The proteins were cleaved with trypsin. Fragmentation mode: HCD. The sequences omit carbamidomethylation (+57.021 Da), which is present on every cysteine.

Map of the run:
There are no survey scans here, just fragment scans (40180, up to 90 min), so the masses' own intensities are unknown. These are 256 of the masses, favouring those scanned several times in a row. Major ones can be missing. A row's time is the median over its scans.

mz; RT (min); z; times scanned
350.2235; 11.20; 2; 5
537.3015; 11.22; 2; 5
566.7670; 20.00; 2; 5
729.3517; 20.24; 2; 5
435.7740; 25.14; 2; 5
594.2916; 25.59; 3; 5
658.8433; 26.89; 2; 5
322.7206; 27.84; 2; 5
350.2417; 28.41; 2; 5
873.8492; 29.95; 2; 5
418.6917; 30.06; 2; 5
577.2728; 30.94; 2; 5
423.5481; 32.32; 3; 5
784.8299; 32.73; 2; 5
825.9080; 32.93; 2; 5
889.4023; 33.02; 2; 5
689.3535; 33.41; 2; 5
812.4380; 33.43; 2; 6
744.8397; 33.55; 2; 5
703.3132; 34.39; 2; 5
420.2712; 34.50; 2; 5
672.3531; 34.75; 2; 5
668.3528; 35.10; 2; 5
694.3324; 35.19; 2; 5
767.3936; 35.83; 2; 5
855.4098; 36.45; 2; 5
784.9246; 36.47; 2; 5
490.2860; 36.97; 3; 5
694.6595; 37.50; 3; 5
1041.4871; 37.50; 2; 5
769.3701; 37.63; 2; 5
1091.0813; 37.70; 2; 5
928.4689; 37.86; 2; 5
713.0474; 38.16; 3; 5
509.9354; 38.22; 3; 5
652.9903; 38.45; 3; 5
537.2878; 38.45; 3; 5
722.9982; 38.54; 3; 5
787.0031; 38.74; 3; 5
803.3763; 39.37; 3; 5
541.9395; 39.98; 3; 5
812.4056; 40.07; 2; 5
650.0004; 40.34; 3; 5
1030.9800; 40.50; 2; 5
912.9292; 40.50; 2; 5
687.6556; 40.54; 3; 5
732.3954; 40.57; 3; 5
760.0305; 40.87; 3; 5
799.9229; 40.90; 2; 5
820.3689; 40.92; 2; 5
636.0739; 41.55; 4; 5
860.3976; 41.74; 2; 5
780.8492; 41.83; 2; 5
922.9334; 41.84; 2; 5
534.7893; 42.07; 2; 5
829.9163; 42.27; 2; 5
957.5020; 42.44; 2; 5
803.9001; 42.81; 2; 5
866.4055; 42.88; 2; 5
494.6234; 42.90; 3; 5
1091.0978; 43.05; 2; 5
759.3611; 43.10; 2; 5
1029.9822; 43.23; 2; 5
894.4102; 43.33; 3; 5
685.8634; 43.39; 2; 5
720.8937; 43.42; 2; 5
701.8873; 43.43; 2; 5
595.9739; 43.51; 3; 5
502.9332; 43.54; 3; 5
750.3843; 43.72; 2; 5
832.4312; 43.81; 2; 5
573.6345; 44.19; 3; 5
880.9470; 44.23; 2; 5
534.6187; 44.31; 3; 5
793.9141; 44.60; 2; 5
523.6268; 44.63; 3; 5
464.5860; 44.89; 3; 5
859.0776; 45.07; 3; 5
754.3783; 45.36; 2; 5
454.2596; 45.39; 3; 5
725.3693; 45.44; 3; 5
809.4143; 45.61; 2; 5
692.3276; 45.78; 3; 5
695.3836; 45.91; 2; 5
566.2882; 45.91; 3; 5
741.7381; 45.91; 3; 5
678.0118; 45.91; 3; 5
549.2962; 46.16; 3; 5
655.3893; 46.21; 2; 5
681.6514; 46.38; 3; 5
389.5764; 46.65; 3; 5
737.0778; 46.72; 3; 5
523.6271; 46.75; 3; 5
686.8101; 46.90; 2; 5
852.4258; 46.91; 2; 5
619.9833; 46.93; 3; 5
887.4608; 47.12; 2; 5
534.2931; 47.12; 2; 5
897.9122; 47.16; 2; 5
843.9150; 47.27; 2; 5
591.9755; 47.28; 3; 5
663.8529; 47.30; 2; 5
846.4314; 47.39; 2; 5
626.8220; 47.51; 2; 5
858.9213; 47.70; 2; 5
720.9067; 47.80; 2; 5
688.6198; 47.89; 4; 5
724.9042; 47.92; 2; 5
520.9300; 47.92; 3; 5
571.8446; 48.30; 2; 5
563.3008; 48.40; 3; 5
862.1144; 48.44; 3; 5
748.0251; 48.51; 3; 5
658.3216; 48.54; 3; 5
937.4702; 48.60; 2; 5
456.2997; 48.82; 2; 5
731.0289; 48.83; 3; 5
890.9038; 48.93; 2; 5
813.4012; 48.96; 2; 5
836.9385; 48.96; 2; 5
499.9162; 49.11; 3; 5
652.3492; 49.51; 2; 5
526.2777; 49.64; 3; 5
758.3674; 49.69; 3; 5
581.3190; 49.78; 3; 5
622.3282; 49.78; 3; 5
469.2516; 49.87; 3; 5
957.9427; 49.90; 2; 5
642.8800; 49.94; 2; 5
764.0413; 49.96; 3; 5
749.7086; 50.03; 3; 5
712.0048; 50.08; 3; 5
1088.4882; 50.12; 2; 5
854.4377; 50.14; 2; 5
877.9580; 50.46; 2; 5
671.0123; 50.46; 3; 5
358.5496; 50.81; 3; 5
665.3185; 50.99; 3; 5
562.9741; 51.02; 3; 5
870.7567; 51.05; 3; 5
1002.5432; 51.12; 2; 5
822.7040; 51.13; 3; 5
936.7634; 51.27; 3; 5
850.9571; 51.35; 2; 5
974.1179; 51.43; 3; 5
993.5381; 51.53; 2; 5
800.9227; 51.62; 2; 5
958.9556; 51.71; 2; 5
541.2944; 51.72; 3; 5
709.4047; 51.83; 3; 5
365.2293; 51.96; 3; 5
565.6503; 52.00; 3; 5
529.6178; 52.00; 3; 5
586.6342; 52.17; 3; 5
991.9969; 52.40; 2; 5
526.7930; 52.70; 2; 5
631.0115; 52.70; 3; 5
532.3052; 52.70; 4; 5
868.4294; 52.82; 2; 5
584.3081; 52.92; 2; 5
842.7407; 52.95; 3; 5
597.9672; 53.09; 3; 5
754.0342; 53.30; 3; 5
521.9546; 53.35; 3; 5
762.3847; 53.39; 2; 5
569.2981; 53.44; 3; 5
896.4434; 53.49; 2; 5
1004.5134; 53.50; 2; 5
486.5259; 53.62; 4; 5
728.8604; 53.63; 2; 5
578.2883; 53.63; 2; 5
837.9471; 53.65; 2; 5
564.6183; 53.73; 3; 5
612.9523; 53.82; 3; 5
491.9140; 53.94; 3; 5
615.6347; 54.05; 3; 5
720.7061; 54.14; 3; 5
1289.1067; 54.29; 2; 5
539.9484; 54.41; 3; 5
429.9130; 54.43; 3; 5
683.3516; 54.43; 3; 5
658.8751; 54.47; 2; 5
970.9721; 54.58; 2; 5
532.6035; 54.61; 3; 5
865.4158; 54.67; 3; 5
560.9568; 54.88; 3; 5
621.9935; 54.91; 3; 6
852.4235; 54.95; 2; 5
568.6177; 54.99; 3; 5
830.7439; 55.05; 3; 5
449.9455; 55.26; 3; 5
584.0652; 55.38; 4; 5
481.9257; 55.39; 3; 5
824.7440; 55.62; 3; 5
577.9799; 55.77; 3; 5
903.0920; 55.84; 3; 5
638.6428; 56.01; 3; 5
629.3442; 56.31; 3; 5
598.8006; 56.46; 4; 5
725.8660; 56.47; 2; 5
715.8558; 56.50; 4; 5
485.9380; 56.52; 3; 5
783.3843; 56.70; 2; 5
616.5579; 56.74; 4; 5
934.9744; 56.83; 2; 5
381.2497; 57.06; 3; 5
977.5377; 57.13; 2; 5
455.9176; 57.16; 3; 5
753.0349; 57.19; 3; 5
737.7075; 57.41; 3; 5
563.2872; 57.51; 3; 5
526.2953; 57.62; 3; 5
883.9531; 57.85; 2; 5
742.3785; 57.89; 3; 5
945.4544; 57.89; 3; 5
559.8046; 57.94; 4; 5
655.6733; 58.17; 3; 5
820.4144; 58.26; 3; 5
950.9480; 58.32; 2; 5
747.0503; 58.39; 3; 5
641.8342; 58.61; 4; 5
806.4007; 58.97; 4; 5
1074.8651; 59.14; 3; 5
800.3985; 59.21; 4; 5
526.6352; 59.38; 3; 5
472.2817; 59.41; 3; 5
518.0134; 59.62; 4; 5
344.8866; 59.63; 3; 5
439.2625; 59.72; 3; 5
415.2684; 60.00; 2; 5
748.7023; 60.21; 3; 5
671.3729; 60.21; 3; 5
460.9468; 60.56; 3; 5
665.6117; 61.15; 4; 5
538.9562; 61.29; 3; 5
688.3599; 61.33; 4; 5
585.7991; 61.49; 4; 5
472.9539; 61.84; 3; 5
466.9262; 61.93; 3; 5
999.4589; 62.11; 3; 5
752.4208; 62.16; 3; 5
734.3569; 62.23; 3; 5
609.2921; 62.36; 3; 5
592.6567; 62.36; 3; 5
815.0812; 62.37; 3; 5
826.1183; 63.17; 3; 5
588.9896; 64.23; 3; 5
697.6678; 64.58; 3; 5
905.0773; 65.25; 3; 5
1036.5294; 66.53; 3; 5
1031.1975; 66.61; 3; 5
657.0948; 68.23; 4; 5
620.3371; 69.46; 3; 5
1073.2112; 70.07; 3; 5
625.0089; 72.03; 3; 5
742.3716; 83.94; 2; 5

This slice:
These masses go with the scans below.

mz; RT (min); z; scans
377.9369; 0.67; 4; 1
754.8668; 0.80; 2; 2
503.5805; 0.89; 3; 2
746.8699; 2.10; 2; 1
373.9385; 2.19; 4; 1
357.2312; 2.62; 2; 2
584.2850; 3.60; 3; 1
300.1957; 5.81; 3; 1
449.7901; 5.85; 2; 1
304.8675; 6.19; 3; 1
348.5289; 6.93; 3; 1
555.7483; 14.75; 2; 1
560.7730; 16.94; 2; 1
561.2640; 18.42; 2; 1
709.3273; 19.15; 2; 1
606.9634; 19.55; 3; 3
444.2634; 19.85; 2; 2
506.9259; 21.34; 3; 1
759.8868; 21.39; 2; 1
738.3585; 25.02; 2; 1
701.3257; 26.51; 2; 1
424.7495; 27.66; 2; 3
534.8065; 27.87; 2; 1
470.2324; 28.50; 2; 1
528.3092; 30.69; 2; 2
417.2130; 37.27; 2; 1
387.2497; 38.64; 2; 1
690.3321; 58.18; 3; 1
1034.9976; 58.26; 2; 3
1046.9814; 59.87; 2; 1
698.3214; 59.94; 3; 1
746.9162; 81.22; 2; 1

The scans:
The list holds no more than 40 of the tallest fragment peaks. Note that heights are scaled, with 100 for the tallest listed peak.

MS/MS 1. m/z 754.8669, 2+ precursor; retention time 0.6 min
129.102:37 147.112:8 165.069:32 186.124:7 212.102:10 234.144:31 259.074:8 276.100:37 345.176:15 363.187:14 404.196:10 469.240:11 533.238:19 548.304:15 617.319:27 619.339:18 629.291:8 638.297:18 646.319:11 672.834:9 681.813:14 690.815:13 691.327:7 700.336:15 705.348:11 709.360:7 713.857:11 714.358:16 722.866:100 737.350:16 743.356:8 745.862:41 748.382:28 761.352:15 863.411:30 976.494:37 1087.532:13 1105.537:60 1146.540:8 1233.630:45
Peak annotations:
ion	m/z
y1-H2O	129.102
y1	147.112
GK internal	186.124
b2-CH4SO	212.102
y2	234.144
b2-NH3	259.074
b2	276.100
y3-H2O	345.176
y3	363.187
b3	404.196
b4-CH4SO	469.240
b4	533.238
y5	548.304
y11 2+	617.319
y6	619.339
b5-NH3	629.291
b11 2+	638.297
b5	646.319
y12-NH3 2+	672.834
b12 2+	681.813
p-CH4SO 2+	722.866
p-H2O 2+	745.862
y7	748.382
b6	761.352
y8	863.411
y9	976.494
y10-H2O	1087.532
y10	1105.537
b10	1146.540
y11	1233.630
Possible sequences:
* M[+15.9949]QKEIDEAGKESK [high]

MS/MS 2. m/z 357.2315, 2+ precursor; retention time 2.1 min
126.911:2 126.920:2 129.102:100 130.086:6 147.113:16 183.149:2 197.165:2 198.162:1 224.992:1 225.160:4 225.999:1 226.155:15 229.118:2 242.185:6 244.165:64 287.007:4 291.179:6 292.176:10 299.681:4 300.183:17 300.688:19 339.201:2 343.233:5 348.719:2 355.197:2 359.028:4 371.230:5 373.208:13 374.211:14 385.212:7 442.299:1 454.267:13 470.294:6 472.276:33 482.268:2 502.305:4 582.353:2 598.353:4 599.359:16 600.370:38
Peak annotations:
ion	m/z
y1-H2O	129.102
y1-NH3	130.086
y1	147.113
y2-H2O	226.155
y2	244.165
y6-NH3 2+	292.176
y6 2+	300.688
y3	343.233
p-NH3 2+	348.719
ASVP internal	355.197
b4	371.230
a5	442.299
b5	470.294
y6-H2O	582.353
y6	600.370
Possible sequences:
* IVASVPK [low]
* ITGVVPK [very low]
The fragments do not clearly separate these candidates.

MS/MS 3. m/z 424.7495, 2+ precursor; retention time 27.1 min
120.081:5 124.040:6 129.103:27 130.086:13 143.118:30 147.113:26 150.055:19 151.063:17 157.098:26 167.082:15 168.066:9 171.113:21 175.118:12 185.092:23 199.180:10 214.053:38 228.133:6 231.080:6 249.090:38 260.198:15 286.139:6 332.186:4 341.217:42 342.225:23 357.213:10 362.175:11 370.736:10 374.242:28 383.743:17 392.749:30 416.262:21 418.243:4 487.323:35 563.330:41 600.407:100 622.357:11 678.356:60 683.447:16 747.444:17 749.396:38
Peak annotations:
ion	m/z
y1-H2O	129.103
y1-NH3	130.086
y1	147.113
b2-CH4SO	185.092
b2-H2O	231.080
b2	249.090
y2	260.198
LLN internal	341.217
y3-NH3	357.213
b3	362.175
y3	374.242
p-CH4SO 2+	392.749
y4	487.323
y5	600.407
y6-CH4SO	683.447
y6	747.444
Possible sequences:
* TM[+15.9949]LLNLK [high]

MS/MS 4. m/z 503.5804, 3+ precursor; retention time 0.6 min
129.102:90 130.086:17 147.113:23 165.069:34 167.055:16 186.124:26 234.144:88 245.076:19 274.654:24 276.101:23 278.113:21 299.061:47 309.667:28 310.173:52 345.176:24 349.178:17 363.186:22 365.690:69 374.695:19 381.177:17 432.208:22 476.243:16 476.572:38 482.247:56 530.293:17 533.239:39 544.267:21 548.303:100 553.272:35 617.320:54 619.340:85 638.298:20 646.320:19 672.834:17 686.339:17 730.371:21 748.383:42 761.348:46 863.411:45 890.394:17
The same neutral mass as scan 1, in a different charge state and at about the same time. Shared peaks include that scan's y1, y2, y3, y5, y6, y7, y8 and y11 2+.
Peak annotations:
ion	m/z
y1-H2O	129.102
y1-NH3	130.086
y1	147.113
GK internal	186.124
y2	234.144
DE internal	245.076
y5 2+	274.654
b2	276.101
y6 2+	310.173
y3-H2O	345.176
y3	363.186
y7-H2O 2+	365.690
y7 2+	374.695
b6 2+	381.177
y8 2+	432.208
p-CH4SO 3+	482.247
y5-H2O	530.293
b4	533.239
y10-H2O 2+	544.267
y5	548.303
y10 2+	553.272
y11 2+	617.320
y6	619.340
b11 2+	638.298
b5	646.320
y12-NH3 2+	672.834
y7-H2O	730.371
y7	748.383
b6	761.348
y8	863.411
b7	890.394
Possible sequences:
* M[+15.9949]QKEIDEAGKESK [high]

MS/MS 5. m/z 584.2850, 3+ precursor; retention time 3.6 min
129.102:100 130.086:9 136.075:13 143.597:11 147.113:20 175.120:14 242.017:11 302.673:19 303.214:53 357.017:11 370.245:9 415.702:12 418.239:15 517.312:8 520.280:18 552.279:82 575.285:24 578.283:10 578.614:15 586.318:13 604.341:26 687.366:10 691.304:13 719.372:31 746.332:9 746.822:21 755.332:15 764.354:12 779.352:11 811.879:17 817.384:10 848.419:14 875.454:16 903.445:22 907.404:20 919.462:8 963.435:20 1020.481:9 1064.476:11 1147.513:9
Peak annotations:
ion	m/z
y2-NH3 2+	143.597
y1	175.120
y5 2+	302.673
y2	303.214
b3	370.245
y7-H2O 2+	415.702
y3	418.239
y4	517.312
p-H2O 3+	578.283
p-NH3 3+	578.614
b5	586.318
y5	604.341
b6	687.366
y12 2+	691.304
y6	719.372
y13-H2O 2+	746.332
y13-NH3 2+	746.822
y13 2+	755.332
y14 2+	811.879
y7	848.419
b8	903.445
y8	963.435
y9	1064.476
b10	1147.513
Possible sequences:
* KLQSETTDEDSVDKR [high]

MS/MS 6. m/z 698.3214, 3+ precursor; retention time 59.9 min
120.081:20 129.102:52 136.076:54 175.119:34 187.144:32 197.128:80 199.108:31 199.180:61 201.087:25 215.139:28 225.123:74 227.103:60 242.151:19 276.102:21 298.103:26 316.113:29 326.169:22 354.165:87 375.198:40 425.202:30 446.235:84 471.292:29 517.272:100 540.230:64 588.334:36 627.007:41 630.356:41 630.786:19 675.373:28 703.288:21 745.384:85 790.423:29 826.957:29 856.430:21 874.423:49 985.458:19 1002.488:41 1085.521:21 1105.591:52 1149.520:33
Peak annotations:
ion	m/z
imm Y	136.076
y1	175.119
a2	197.128
EA internal	201.087
b2	225.123
LQ internal	242.151
QM[+15.9949] internal	276.102
EAD-H2O internal	298.103
EAD internal	316.113
a3	326.169
b3	354.165
y3	375.198
b4	425.202
y4	446.235
y5	517.272
b5	540.230
y6	630.356
b6	703.288
y7	745.384
y8	874.423
y9-NH3	985.458
y9	1002.488
y10-CH4SO	1085.521
y10	1149.520
Possible sequences:
* [-17.0265]-QLEADYLQM[+15.9949]QEDLAAAER [high]

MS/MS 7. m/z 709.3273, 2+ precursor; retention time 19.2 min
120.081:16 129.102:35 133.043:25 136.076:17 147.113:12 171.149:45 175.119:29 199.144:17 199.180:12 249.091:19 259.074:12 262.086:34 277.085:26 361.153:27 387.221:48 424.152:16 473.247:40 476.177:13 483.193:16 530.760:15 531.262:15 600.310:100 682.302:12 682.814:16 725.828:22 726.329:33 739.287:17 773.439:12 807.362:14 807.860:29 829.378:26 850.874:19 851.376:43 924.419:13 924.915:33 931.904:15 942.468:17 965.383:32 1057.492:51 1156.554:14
Peak annotations:
ion	m/z
y1	175.119
b2	262.086
b3	361.153
b4	476.177
y6	600.310
y8	829.378
y9	942.468
y10	1057.492
y11	1156.554
Possible sequences:
* M[+15.9949]NVDINDPGAAER [fairly high]

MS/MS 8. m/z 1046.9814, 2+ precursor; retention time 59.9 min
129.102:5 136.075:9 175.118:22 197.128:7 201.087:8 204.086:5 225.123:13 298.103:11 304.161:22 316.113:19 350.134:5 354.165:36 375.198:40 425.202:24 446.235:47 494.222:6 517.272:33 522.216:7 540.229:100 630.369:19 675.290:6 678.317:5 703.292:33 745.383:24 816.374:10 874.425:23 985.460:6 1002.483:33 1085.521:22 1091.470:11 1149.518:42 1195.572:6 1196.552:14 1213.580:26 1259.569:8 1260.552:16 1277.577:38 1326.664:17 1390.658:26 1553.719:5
The same neutral mass as scan 6, at another charge and at about the same time. The peaks in common include that scan's y1, y3, y4, y5, y7, y8, y9 and y10.
Peak annotations:
ion	m/z
imm Y	136.075
y1	175.118
a2	197.128
EA internal	201.087
b2	225.123
EAD-H2O internal	298.103
y2	304.161
EAD internal	316.113
ADY internal	350.134
b3	354.165
y3	375.198
b4	425.202
y4	446.235
y5	517.272
b5-H2O	522.216
b5	540.229
b6	703.292
y7	745.383
b7	816.374
y8	874.425
y9-NH3	985.460
y9	1002.483
y10-CH4SO	1085.521
b9	1091.470
y10	1149.518
y11-CH4SO	1213.580
y11-H2O	1259.569
y11-NH3	1260.552
y11	1277.577
y12-CH4SO	1326.664
y12	1390.658
y13	1553.719
Possible sequences:
* [-17.0265]-QLEADYLQM[+15.9949]QEDLAAAER [high]

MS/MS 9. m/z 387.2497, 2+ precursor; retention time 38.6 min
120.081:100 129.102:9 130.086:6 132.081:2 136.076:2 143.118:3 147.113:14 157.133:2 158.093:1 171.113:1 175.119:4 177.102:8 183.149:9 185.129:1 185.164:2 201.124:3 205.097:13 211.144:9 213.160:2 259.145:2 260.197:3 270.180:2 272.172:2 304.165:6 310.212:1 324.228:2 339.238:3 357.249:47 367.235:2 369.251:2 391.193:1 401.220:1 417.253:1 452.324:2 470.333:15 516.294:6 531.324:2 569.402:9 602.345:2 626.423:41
Peak annotations:
ion	m/z
imm F	120.081
y1-H2O	129.102
y1-NH3	130.086
y1	147.113
a2	177.102
LP-CO internal	183.149
VL-CO internal	185.164
b2	205.097
LP internal	211.144
VL internal	213.160
y2	260.197
GVL internal	270.180
b3	304.165
VLP internal	310.212
LPI internal	324.228
y3-H2O	339.238
y3	357.249
GVLP internal	367.235
b4	417.253
y4-H2O	452.324
y4	470.333
y5	569.402
y6	626.423
Possible sequences:
* FGVLPIK [high]

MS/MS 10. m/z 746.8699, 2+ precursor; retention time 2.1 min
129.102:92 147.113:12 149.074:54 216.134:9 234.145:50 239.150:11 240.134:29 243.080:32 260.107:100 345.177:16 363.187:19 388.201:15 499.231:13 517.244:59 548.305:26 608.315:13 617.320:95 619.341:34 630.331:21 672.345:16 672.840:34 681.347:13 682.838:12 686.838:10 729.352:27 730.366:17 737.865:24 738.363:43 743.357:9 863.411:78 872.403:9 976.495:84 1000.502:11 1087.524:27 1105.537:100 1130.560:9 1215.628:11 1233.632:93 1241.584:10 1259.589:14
Against scan 1, the neutral mass is about 15.99 Da lighter. Shared peaks include scan 1's y3, y5, y6, y8, y9, y10, y11 and y11 2+. Shifted by that mass: that scan's b2 to 260.107, b3 to 388.201, b4 to 517.244, b5 to 630.331, b10 to 1130.560.
Peak annotations:
ion	m/z
y1-H2O	129.102
y1	147.113
y2-H2O	216.134
y2	234.145
b2-NH3	243.080
b2	260.107
y3-H2O	345.177
y3	363.187
b3	388.201
b4-H2O	499.231
b4	517.244
y5	548.305
y11-H2O 2+	608.315
y11 2+	617.320
y6	619.341
b5	630.331
y12-H2O 2+	672.345
y12-NH3 2+	672.840
y12 2+	681.347
p-H2O 2+	737.865
p-NH3 2+	738.363
y8	863.411
y9	976.495
y10-H2O	1087.524
y10	1105.537
b10	1130.560
y11-H2O	1215.628
y11	1233.632
b11-H2O	1241.584
b11	1259.589
Possible sequences:
* MQKEIDEAGKESK [high]

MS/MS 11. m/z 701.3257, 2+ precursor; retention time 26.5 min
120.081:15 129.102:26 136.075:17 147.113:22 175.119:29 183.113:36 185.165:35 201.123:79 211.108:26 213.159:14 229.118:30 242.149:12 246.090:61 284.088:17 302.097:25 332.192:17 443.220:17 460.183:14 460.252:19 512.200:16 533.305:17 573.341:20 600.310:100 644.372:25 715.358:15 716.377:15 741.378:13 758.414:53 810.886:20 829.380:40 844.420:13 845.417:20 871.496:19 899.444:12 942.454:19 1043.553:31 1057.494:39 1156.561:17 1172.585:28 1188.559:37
Against scan 7, the neutral mass is about 16.00 Da lighter. Shared peaks include that scan's y1, y6, y8, y10 and y11. Moved by the same mass: that scan's b2 to 246.090, b4 to 460.183.
Peak annotations:
ion	m/z
y1	175.119
b2	246.090
b4	460.183
y6	600.310
y8	829.380
y10	1057.494
y11	1156.561
Possible sequences:
* MNVDINDPGAAER [high]
Probably co-isolated: EVEGDINALQNAK [z=2] - y1 147.113, b2 229.118, y3 332.192, y4 460.252, y6 644.372, y7 758.414, y8 871.496, y10 1043.553, y11 1172.585

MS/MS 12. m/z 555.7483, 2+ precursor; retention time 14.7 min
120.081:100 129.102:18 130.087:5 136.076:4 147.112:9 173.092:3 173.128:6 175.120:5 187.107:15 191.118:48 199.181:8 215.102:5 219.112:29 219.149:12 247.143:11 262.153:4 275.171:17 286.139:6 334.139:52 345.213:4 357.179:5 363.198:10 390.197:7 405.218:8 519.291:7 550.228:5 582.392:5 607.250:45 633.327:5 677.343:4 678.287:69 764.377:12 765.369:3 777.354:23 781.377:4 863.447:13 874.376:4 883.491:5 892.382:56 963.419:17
Peak annotations:
ion	m/z
imm F	120.081
y1-H2O	129.102
y1-NH3	130.087
y1	147.112
DV-CO internal	187.107
a2	191.118
DV internal	215.102
b2	219.112
y3	275.171
ADV internal	286.139
b3	334.139
ADVA internal	357.179
y4	390.197
y5	550.228
y6	607.250
y7	678.287
y8	777.354
y9-H2O	874.376
y9	892.382
y10	963.419
Possible sequences:
* FADVAGCDGAK [high]

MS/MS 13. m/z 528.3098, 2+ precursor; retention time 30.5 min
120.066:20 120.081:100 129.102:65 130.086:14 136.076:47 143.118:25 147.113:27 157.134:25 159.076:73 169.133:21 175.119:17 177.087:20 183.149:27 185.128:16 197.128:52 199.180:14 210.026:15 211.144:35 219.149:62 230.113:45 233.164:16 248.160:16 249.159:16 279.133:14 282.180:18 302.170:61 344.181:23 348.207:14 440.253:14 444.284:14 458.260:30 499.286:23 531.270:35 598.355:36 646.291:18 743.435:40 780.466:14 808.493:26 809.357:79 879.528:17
Peak annotations:
ion	m/z
y1	120.066
y2-H2O	159.076
y2	177.087
y3-H2O	230.113
PLA internal	282.180
b7 2+	348.207
y5-H2O	440.253
y5	458.260
b5	499.286
b6	598.355
b8	808.493
b9	879.528
Possible sequences:
* VDKGVVPLAGT [high]

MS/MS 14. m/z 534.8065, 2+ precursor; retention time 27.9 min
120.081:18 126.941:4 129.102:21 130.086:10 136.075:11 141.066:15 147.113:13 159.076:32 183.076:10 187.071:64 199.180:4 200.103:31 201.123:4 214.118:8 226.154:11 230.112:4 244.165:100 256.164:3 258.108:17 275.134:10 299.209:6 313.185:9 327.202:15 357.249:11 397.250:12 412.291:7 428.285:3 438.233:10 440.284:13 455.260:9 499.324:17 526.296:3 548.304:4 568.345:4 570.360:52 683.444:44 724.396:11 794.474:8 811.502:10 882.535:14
Peak annotations:
ion	m/z
y1-H2O	129.102
y1-NH3	130.086
y1	147.113
a2	159.076
b2	187.071
AQ internal	200.103
AAA internal	214.118
y2-H2O	226.154
a3	230.112
y2	244.165
LAA internal	256.164
b3	258.108
AQL internal	313.185
LAAA internal	327.202
y3	357.249
y4	428.285
y5	499.324
p-NH3 2+	526.296
y6	570.360
y7	683.444
y8-NH3	794.474
y8	811.502
y9	882.535
Possible sequences:
* GEAQLAAAIPK [high]

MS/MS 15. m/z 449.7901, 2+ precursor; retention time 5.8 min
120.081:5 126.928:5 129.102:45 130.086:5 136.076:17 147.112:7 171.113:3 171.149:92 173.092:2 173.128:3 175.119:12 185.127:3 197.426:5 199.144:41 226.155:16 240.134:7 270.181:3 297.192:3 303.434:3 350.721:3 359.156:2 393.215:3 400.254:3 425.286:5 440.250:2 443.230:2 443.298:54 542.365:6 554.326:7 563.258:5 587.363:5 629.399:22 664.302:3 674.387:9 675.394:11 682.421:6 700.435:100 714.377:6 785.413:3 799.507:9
Peak annotations:
ion	m/z
y1-H2O	129.102
y1-NH3	130.086
y1	147.112
VA internal	171.113
a2	171.149
b2	199.144
PK internal	226.155
b3	270.181
PKA internal	297.192
y7 2+	350.721
y8 2+	400.254
y4-H2O	425.286
y4	443.298
y5	542.365
y6	629.399
y7-H2O	682.421
y7	700.435
y8	799.507
Possible sequences:
* VVASVPKAK [high]

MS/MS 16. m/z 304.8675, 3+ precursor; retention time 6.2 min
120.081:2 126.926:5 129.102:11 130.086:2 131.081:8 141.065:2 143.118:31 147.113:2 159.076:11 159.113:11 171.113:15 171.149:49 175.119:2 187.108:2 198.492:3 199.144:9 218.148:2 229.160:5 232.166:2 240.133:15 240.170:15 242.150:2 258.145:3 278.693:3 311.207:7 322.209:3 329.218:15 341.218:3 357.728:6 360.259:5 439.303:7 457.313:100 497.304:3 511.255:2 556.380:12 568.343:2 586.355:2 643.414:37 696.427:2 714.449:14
Against scan 15, this peptide measures about 14.02 Da heavier. Recurring here: that scan's b2 and y1. Shifted by that mass, divided by the ion's charge: that scan's y4 to 457.313, y5 to 556.380, y6 to 643.414, y7 to 714.449, y7 2+ to 357.728.
Peak annotations:
ion	m/z
y1-H2O	129.102
y1-NH3	130.086
AS-CO internal	131.081
AS-H2O internal	141.065
VA-CO internal	143.118
y1	147.113
AS internal	159.076
SV-CO internal	159.113
VA internal	171.113
a2	171.149
SV internal	187.108
b2	199.144
y2	218.148
y4 2+	229.160
VAS-H2O internal	240.133
PK[+14.0157] internal	240.170
VAS internal	258.145
y5 2+	278.693
PK[+14.0157]A internal	311.207
y6 2+	322.209
y7 2+	357.728
y3	360.259
y4-H2O	439.303
y4	457.313
y5	556.380
y6	643.414
y7	714.449
Possible sequences:
* VVASVPK[+14.0157]AK [fairly high]

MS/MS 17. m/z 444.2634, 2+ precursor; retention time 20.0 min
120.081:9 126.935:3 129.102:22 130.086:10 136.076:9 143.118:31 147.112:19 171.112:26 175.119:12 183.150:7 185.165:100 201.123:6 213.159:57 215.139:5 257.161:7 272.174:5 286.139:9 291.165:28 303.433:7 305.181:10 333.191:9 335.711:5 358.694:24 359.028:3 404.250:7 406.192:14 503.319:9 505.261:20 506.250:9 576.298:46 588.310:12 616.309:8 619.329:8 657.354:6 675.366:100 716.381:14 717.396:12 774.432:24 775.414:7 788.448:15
Peak annotations:
ion	m/z
y1-H2O	129.102
y1-NH3	130.086
VA-CO internal	143.118
y1	147.112
VA internal	171.112
a2	185.165
b2	213.159
AVD internal	286.139
y3	291.165
y4	406.192
y5	505.261
y6	576.298
y7-H2O	657.354
y7	675.366
y8	788.448
Possible sequences:
* VLVAVDGSK [high]

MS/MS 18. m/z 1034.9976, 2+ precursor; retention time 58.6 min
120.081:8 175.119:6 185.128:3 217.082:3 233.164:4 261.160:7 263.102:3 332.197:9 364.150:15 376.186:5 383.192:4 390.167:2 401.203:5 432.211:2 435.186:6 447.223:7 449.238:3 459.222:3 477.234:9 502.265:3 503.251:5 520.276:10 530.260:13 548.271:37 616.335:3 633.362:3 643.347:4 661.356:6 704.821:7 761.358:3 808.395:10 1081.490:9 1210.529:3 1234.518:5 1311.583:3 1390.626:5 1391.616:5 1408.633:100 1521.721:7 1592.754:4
Peak annotations:
ion	m/z
imm F	120.081
y1	175.119
LA internal	185.128
b2	217.082
FL-CO internal	233.164
FL internal	261.160
DF internal	263.102
FLA internal	332.197
b3	364.150
DFL internal	376.186
DFLA internal	447.223
a4	449.238
b4-H2O	459.222
b4	477.234
a5	520.276
b5-H2O	530.260
b5	548.271
a6	633.362
b6-H2O	643.347
b6	661.356
y12 2+	704.821
y13 2+	761.358
y6	808.395
y9	1081.490
y10	1210.529
y11	1311.583
y12-H2O	1390.626
y12-NH3	1391.616
y12	1408.633
y13	1521.721
y14	1592.754
Possible sequences:
* TDFLAIPTEGTDQNYIDR [high]

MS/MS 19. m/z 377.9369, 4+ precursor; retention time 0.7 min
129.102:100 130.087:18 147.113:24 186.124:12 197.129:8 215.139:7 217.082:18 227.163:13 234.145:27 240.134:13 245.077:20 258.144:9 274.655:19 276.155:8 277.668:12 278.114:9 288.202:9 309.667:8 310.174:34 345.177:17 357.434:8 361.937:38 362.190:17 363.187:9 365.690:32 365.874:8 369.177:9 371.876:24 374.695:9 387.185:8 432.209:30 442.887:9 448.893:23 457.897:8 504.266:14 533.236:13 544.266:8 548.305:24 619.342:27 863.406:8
Same neutral mass as scan 1, in a different charge state and at about the same time. The peaks in common include scan 1's b4, y1, y2, y3, y5, y6 and y8.
Peak annotations:
ion	m/z
y1-H2O	129.102
y1-NH3	130.087
y1	147.113
GK internal	186.124
ES internal	217.082
y2	234.145
KE-H2O internal	240.134
DE internal	245.077
KE internal	258.144
y5 2+	274.655
y6 2+	310.174
y3-H2O	345.177
p-CH4SO 4+	361.937
p-CH4SO 4+ 13C	362.190
y3	363.187
y7-H2O 2+	365.690
y7 2+	374.695
y8 2+	432.209
b4	533.236
y10-H2O 2+	544.266
y5	548.305
y6	619.342
y8	863.406
Possible sequences:
* M[+15.9949]QKEIDEAGKESK [high]

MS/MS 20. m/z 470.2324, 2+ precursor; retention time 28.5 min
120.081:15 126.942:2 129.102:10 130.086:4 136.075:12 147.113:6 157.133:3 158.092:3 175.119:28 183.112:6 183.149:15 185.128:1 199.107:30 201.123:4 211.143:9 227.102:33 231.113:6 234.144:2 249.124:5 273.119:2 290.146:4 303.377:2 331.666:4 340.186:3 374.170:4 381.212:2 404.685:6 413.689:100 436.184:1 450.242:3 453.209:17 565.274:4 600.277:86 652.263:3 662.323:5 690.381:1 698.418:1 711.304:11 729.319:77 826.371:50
Peak annotations:
ion	m/z
imm F	120.081
imm Y	136.075
y1-NH3	158.092
y1	175.119
a2	183.149
PE-CO internal	199.107
b2	211.143
PE internal	227.102
y2-NH3	273.119
y2	290.146
b3	340.186
PEF internal	374.170
y6-H2O 2+	404.685
y6 2+	413.689
y3-NH3	436.184
y3	453.209
y4	600.277
PEFYD internal	652.263
y5-H2O	711.304
y5	729.319
y6	826.371
Possible sequences:
* LPEFYDR [high]

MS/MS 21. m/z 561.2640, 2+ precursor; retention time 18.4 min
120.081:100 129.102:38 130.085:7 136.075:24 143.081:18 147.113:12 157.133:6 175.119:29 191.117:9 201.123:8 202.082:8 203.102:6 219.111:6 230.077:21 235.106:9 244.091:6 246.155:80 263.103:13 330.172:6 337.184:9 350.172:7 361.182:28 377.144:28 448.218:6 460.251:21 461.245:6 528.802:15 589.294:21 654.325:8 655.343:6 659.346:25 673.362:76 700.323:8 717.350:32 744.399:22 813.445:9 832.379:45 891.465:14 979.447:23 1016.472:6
Peak annotations:
ion	m/z
imm F	120.081
b2	143.081
y1	175.119
AF-CO internal	191.117
AF internal	219.111
FD-CO internal	235.106
DQ internal	244.091
y2	246.155
FD internal	263.103
y6-H2O 2+	350.172
y3	361.182
y4	460.251
y5	589.294
y6-NH3	700.323
y6	717.350
y7	832.379
y8	979.447
Possible sequences:
* AAFDQEVN[+0.9840]AR [high]

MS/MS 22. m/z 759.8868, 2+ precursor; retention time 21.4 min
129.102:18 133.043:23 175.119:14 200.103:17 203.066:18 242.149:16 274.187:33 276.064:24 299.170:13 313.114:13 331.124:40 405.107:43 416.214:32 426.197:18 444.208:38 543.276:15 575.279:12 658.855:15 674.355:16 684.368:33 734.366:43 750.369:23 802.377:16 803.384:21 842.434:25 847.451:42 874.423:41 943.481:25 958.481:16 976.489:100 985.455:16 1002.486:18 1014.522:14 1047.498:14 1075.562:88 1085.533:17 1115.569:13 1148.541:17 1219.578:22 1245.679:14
Peak annotations:
ion	m/z
y1-H2O	129.102
b2	203.066
AGL internal	242.149
b4-H2O	313.114
b4	331.124
a5	416.214
b5-H2O	426.197
b5	444.208
b6	543.276
y12 2+	658.855
y6	734.366
y7	847.451
y8-H2O	958.481
y8	976.489
y9	1075.562
Possible sequences:
* SDAGLVEISED[+14.0157]NKK [very low]
* SDAGLVEISE[+14.0157]DNKK [very low]
* SDAGLVEISEDNK[+14.0157]K [very low]
The fragments leave the site open.

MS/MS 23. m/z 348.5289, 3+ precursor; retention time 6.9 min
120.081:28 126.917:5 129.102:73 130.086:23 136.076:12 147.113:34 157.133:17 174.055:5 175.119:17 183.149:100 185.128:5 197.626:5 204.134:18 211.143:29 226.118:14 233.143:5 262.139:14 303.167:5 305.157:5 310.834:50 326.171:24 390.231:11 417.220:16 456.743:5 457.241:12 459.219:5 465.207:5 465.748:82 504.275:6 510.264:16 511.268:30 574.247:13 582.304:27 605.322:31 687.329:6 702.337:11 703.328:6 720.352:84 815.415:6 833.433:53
Peak annotations:
ion	m/z
y1-H2O	129.102
y1-NH3	130.086
y1	147.113
a2	183.149
b2	211.143
y2	262.139
y5 2+	303.167
y8 3+	310.834
PLD internal	326.171
y3	390.231
y7 2+	417.220
y8-H2O 2+	456.743
y8-NH3 2+	457.241
DTNK internal	459.219
y8 2+	465.748
y4	504.275
y5	605.322
y6-H2O	702.337
y6-NH3	703.328
y6	720.352
y7-H2O	815.415
y7	833.433
Possible sequences:
* IPLDTNKDK [high]

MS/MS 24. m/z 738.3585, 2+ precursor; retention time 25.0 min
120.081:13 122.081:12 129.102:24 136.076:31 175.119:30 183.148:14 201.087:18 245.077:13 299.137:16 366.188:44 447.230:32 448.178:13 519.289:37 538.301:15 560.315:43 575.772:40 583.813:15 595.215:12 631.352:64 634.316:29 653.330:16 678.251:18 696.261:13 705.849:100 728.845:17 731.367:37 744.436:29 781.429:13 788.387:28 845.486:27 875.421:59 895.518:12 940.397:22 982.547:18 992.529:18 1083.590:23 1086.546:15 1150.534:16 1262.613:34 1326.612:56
Peak annotations: none made
Possible sequences: not identified

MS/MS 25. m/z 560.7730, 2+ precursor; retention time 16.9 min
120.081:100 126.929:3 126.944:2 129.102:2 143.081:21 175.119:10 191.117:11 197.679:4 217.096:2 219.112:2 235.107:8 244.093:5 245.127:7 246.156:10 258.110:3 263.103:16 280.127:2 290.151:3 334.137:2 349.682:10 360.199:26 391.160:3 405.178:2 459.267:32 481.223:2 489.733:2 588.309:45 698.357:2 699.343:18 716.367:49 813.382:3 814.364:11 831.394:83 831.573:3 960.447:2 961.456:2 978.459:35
Compared with scan 21, this peptide measures about 0.98 Da lighter. The peaks in common include that scan's b2, y1 and y2. Moved by the same mass: that scan's y3 to 360.199, y4 to 459.267, y5 to 588.309, y6 to 716.367, y7 to 831.394.
Peak annotations:
ion	m/z
imm F	120.081
b2	143.081
y1	175.119
AF-CO internal	191.117
AF internal	219.112
FD-CO internal	235.107
DQ internal	244.093
y2	246.156
QE internal	258.110
FD internal	263.103
b3	290.151
AFD internal	334.137
y6-H2O 2+	349.682
y3	360.199
FDQ internal	391.160
b4	405.178
y4	459.267
y8-NH3 2+	481.223
y8 2+	489.733
y5	588.309
y6-H2O	698.357
y6-NH3	699.343
y6	716.367
y7-H2O	813.382
y7-NH3	814.364
y7	831.394
y8-H2O	960.447
y8-H2O 13C	961.456
y8	978.459
Possible sequences:
* AAFDQEVNAR [high]

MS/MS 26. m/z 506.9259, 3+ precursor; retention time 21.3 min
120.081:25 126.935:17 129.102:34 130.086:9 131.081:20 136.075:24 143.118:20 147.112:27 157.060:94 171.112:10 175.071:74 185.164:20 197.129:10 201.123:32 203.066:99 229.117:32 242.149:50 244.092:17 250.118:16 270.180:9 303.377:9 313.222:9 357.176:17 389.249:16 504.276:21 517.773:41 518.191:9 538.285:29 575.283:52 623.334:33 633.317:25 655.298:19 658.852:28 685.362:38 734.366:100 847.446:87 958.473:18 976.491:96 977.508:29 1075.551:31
Peak annotations:
ion	m/z
y1-H2O	129.102
y1-NH3	130.086
GL-CO internal	143.118
y1	147.112
GL internal	171.112
a2	175.071
IS internal	201.123
b2	203.066
VE internal	229.117
AGL internal	242.149
DAG internal	244.092
GLV internal	270.180
DAGL internal	357.176
y3	389.249
y4	504.276
y9 2+	538.285
y11 2+	623.334
y12 2+	658.852
y6	734.366
y7	847.446
y8-H2O	958.473
y8	976.491
y9	1075.551
Possible sequences:
* SDAGLVEISE[+14.0157]DNKK [low]

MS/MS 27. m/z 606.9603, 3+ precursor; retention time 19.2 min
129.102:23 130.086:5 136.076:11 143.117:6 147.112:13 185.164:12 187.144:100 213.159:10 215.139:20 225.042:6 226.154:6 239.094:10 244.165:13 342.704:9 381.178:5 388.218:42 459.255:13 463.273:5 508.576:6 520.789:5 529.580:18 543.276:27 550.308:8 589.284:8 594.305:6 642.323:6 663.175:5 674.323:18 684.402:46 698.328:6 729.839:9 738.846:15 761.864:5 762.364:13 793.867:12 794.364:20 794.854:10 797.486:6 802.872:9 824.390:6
Peak annotations:
ion	m/z
y1-H2O	129.102
y1-NH3	130.086
y1	147.112
a2	187.144
b2	215.139
PK internal	226.154
y7 2+	342.704
y4	388.218
y5	459.255
y9 2+	463.273
y10 2+	520.789
y11 2+	594.305
y12-CH4SO 2+	642.323
y12 2+	674.323
y7	684.402
y13-H2O 2+	729.839
y13 2+	738.846
y14-H2O 2+	793.867
y14-NH3 2+	794.364
y8	797.486
y14 2+	802.872
Possible sequences:
* TLQECM[+15.9949]DQLPKAPGSK [high]

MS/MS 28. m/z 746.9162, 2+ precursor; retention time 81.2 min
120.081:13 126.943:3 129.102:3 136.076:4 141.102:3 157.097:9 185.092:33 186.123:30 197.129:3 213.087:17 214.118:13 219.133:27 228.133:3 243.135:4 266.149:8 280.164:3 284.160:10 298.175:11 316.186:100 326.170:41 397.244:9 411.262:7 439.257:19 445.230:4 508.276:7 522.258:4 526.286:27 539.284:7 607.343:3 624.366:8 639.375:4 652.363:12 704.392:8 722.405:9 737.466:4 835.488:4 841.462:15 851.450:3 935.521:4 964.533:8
Peak annotations:
ion	m/z
PS-CO internal	157.097
PS internal	185.092
a2	186.123
VP internal	197.129
PD internal	213.087
b2	214.118
y2	219.133
IE internal	243.135
PSV-H2O internal	266.149
PSV internal	284.160
y3-H2O	298.175
y3	316.186
PDI internal	326.170
LPSV internal	397.244
ILPS internal	411.262
y4	445.230
b5-NH3	522.258
PSVIE internal	526.286
b5	539.284
a6	624.366
y6-H2O	639.375
b6	652.363
y8	841.462
b9	935.521
Possible sequences:
* NVPDILPSVIEPSL [fairly high]

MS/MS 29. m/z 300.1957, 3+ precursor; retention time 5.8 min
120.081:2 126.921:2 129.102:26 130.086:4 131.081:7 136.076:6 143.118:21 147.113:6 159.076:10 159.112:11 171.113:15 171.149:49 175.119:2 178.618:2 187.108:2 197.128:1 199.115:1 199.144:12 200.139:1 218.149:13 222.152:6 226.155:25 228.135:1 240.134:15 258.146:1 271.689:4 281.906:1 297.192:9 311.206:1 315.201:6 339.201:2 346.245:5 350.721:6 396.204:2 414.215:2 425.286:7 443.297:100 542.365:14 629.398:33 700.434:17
The same neutral mass as scan 15, at another charge and at about the same time. Recurring here: scan 15's b2, y1, y4, y5, y6, y7 and y7 2+.
Peak annotations:
ion	m/z
y1-H2O	129.102
y1-NH3	130.086
AS-CO internal	131.081
VA-CO internal	143.118
y1	147.113
AS internal	159.076
SV-CO internal	159.112
VA internal	171.113
a2	171.149
SV internal	187.108
VP internal	197.128
b2	199.144
y2-H2O	200.139
y2	218.149
y4 2+	222.152
PK internal	226.155
VAS-H2O internal	240.134
VAS internal	258.146
y5 2+	271.689
PKA internal	297.192
y6 2+	315.201
b4-H2O	339.201
y3	346.245
y7 2+	350.721
y4-H2O	425.286
y4	443.297
y5	542.365
y6	629.398
y7	700.434
Possible sequences:
* VVASVPKAK [high]

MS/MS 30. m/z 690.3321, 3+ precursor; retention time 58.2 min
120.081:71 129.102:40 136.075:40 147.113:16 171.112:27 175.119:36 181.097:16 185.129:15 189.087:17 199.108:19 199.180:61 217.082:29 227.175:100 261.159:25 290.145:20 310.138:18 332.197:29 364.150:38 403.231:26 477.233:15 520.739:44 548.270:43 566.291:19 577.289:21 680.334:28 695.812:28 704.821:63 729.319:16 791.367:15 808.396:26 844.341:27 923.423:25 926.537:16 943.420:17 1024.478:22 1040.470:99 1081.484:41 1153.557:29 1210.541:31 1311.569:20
The same neutral mass as scan 18, in a different charge state and at about the same time. Recurring here: that scan's b4, b5, y1, y6, y9, y10, y11 and y12 2+.
Peak annotations:
ion	m/z
imm F	120.081
imm Y	136.075
PT-CO internal	171.112
y1	175.119
PT-H2O internal	181.097
LA internal	185.129
a2	189.087
PT internal	199.108
b2	217.082
FL internal	261.159
y2	290.145
FLA internal	332.197
b3	364.150
y3	403.231
b4	477.233
b5	548.270
y4	566.291
y5	680.334
y12-H2O 2+	695.812
y12 2+	704.821
y6-NH3	791.367
y6	808.396
y7	923.423
y8	1024.478
y9	1081.484
y10	1210.541
y11	1311.569
Possible sequences:
* TDFLAIPTEGTDQNYIDR [high]

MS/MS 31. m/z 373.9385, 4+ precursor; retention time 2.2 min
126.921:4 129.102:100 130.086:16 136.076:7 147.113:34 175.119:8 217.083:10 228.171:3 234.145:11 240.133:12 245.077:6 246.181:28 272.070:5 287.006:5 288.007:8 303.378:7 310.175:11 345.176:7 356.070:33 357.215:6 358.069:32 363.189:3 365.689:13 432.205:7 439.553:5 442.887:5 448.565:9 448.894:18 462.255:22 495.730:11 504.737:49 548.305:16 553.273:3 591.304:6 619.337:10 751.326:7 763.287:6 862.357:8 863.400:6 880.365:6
Same neutral mass as scan 10, in a different charge state and at about the same time. Recurring here: that scan's y1, y2, y3, y5, y6 and y8.
Peak annotations:
ion	m/z
y1-H2O	129.102
y1-NH3	130.086
y1	147.113
y2	234.145
y6 2+	310.175
y3-H2O	345.176
y3	363.189
y7-H2O 2+	365.689
y8 2+	432.205
y5	548.305
y10 2+	553.273
y6	619.337
y8	863.400
Possible sequences:
* MQKEIDEAGKESK [high]

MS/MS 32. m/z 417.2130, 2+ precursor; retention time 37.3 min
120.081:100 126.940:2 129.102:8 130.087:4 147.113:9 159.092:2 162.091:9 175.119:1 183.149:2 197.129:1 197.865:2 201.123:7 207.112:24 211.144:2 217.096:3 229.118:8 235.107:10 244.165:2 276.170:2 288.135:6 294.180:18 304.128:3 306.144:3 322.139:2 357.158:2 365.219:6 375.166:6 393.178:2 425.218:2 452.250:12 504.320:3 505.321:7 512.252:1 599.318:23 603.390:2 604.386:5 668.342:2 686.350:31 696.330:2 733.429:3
Peak annotations:
ion	m/z
imm F	120.081
y1-H2O	129.102
y1-NH3	130.087
y1	147.113
a2	207.112
b2-H2O	217.096
b2	235.107
y2-H2O	276.170
FSA-H2O internal	288.135
y2	294.180
SFS-H2O internal	304.128
FSA internal	306.144
SFS internal	322.139
y3	365.219
SFSA internal	393.178
y4	452.250
y5	599.318
y6-H2O	668.342
y6	686.350
Possible sequences:
* FSFSAFK [high]

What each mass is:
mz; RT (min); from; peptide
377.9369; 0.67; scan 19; M[+15.9949]QKEIDEAGKESK
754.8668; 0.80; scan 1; M[+15.9949]QKEIDEAGKESK
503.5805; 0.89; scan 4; M[+15.9949]QKEIDEAGKESK
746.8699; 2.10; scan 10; MQKEIDEAGKESK
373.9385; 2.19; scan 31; MQKEIDEAGKESK
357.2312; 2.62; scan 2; IVASVPK (only a guess)
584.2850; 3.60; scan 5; KLQSETTDEDSVDKR
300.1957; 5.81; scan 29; VVASVPKAK
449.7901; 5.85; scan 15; VVASVPKAK
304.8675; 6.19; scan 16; VVASVPK[+14.0157]AK
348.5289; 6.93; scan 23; IPLDTNKDK
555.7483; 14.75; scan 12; FADVAGCDGAK
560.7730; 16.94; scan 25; AAFDQEVNAR
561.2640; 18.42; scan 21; AAFDQEVN[+0.9840]AR
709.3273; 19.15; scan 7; M[+15.9949]NVDINDPGAAER
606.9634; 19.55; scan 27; TLQECM[+15.9949]DQLPKAPGSK
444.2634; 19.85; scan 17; VLVAVDGSK
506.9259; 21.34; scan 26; SDAGLVEISE[+14.0157]DNKK (uncertain)
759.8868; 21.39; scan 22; SDAGLVEISED[+14.0157]NKK (site uncertain)
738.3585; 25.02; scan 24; unassigned
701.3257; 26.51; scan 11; MNVDINDPGAAER
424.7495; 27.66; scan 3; TM[+15.9949]LLNLK
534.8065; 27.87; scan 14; GEAQLAAAIPK
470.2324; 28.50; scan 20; LPEFYDR
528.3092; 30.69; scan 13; VDKGVVPLAGT
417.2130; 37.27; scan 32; FSFSAFK
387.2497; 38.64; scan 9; FGVLPIK
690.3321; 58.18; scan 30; TDFLAIPTEGTDQNYIDR
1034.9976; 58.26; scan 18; TDFLAIPTEGTDQNYIDR
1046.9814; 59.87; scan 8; [-17.0265]-QLEADYLQM[+15.9949]QEDLAAAER
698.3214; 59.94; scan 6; [-17.0265]-QLEADYLQM[+15.9949]QEDLAAAER
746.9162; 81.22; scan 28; NVPDILPSVIEPSL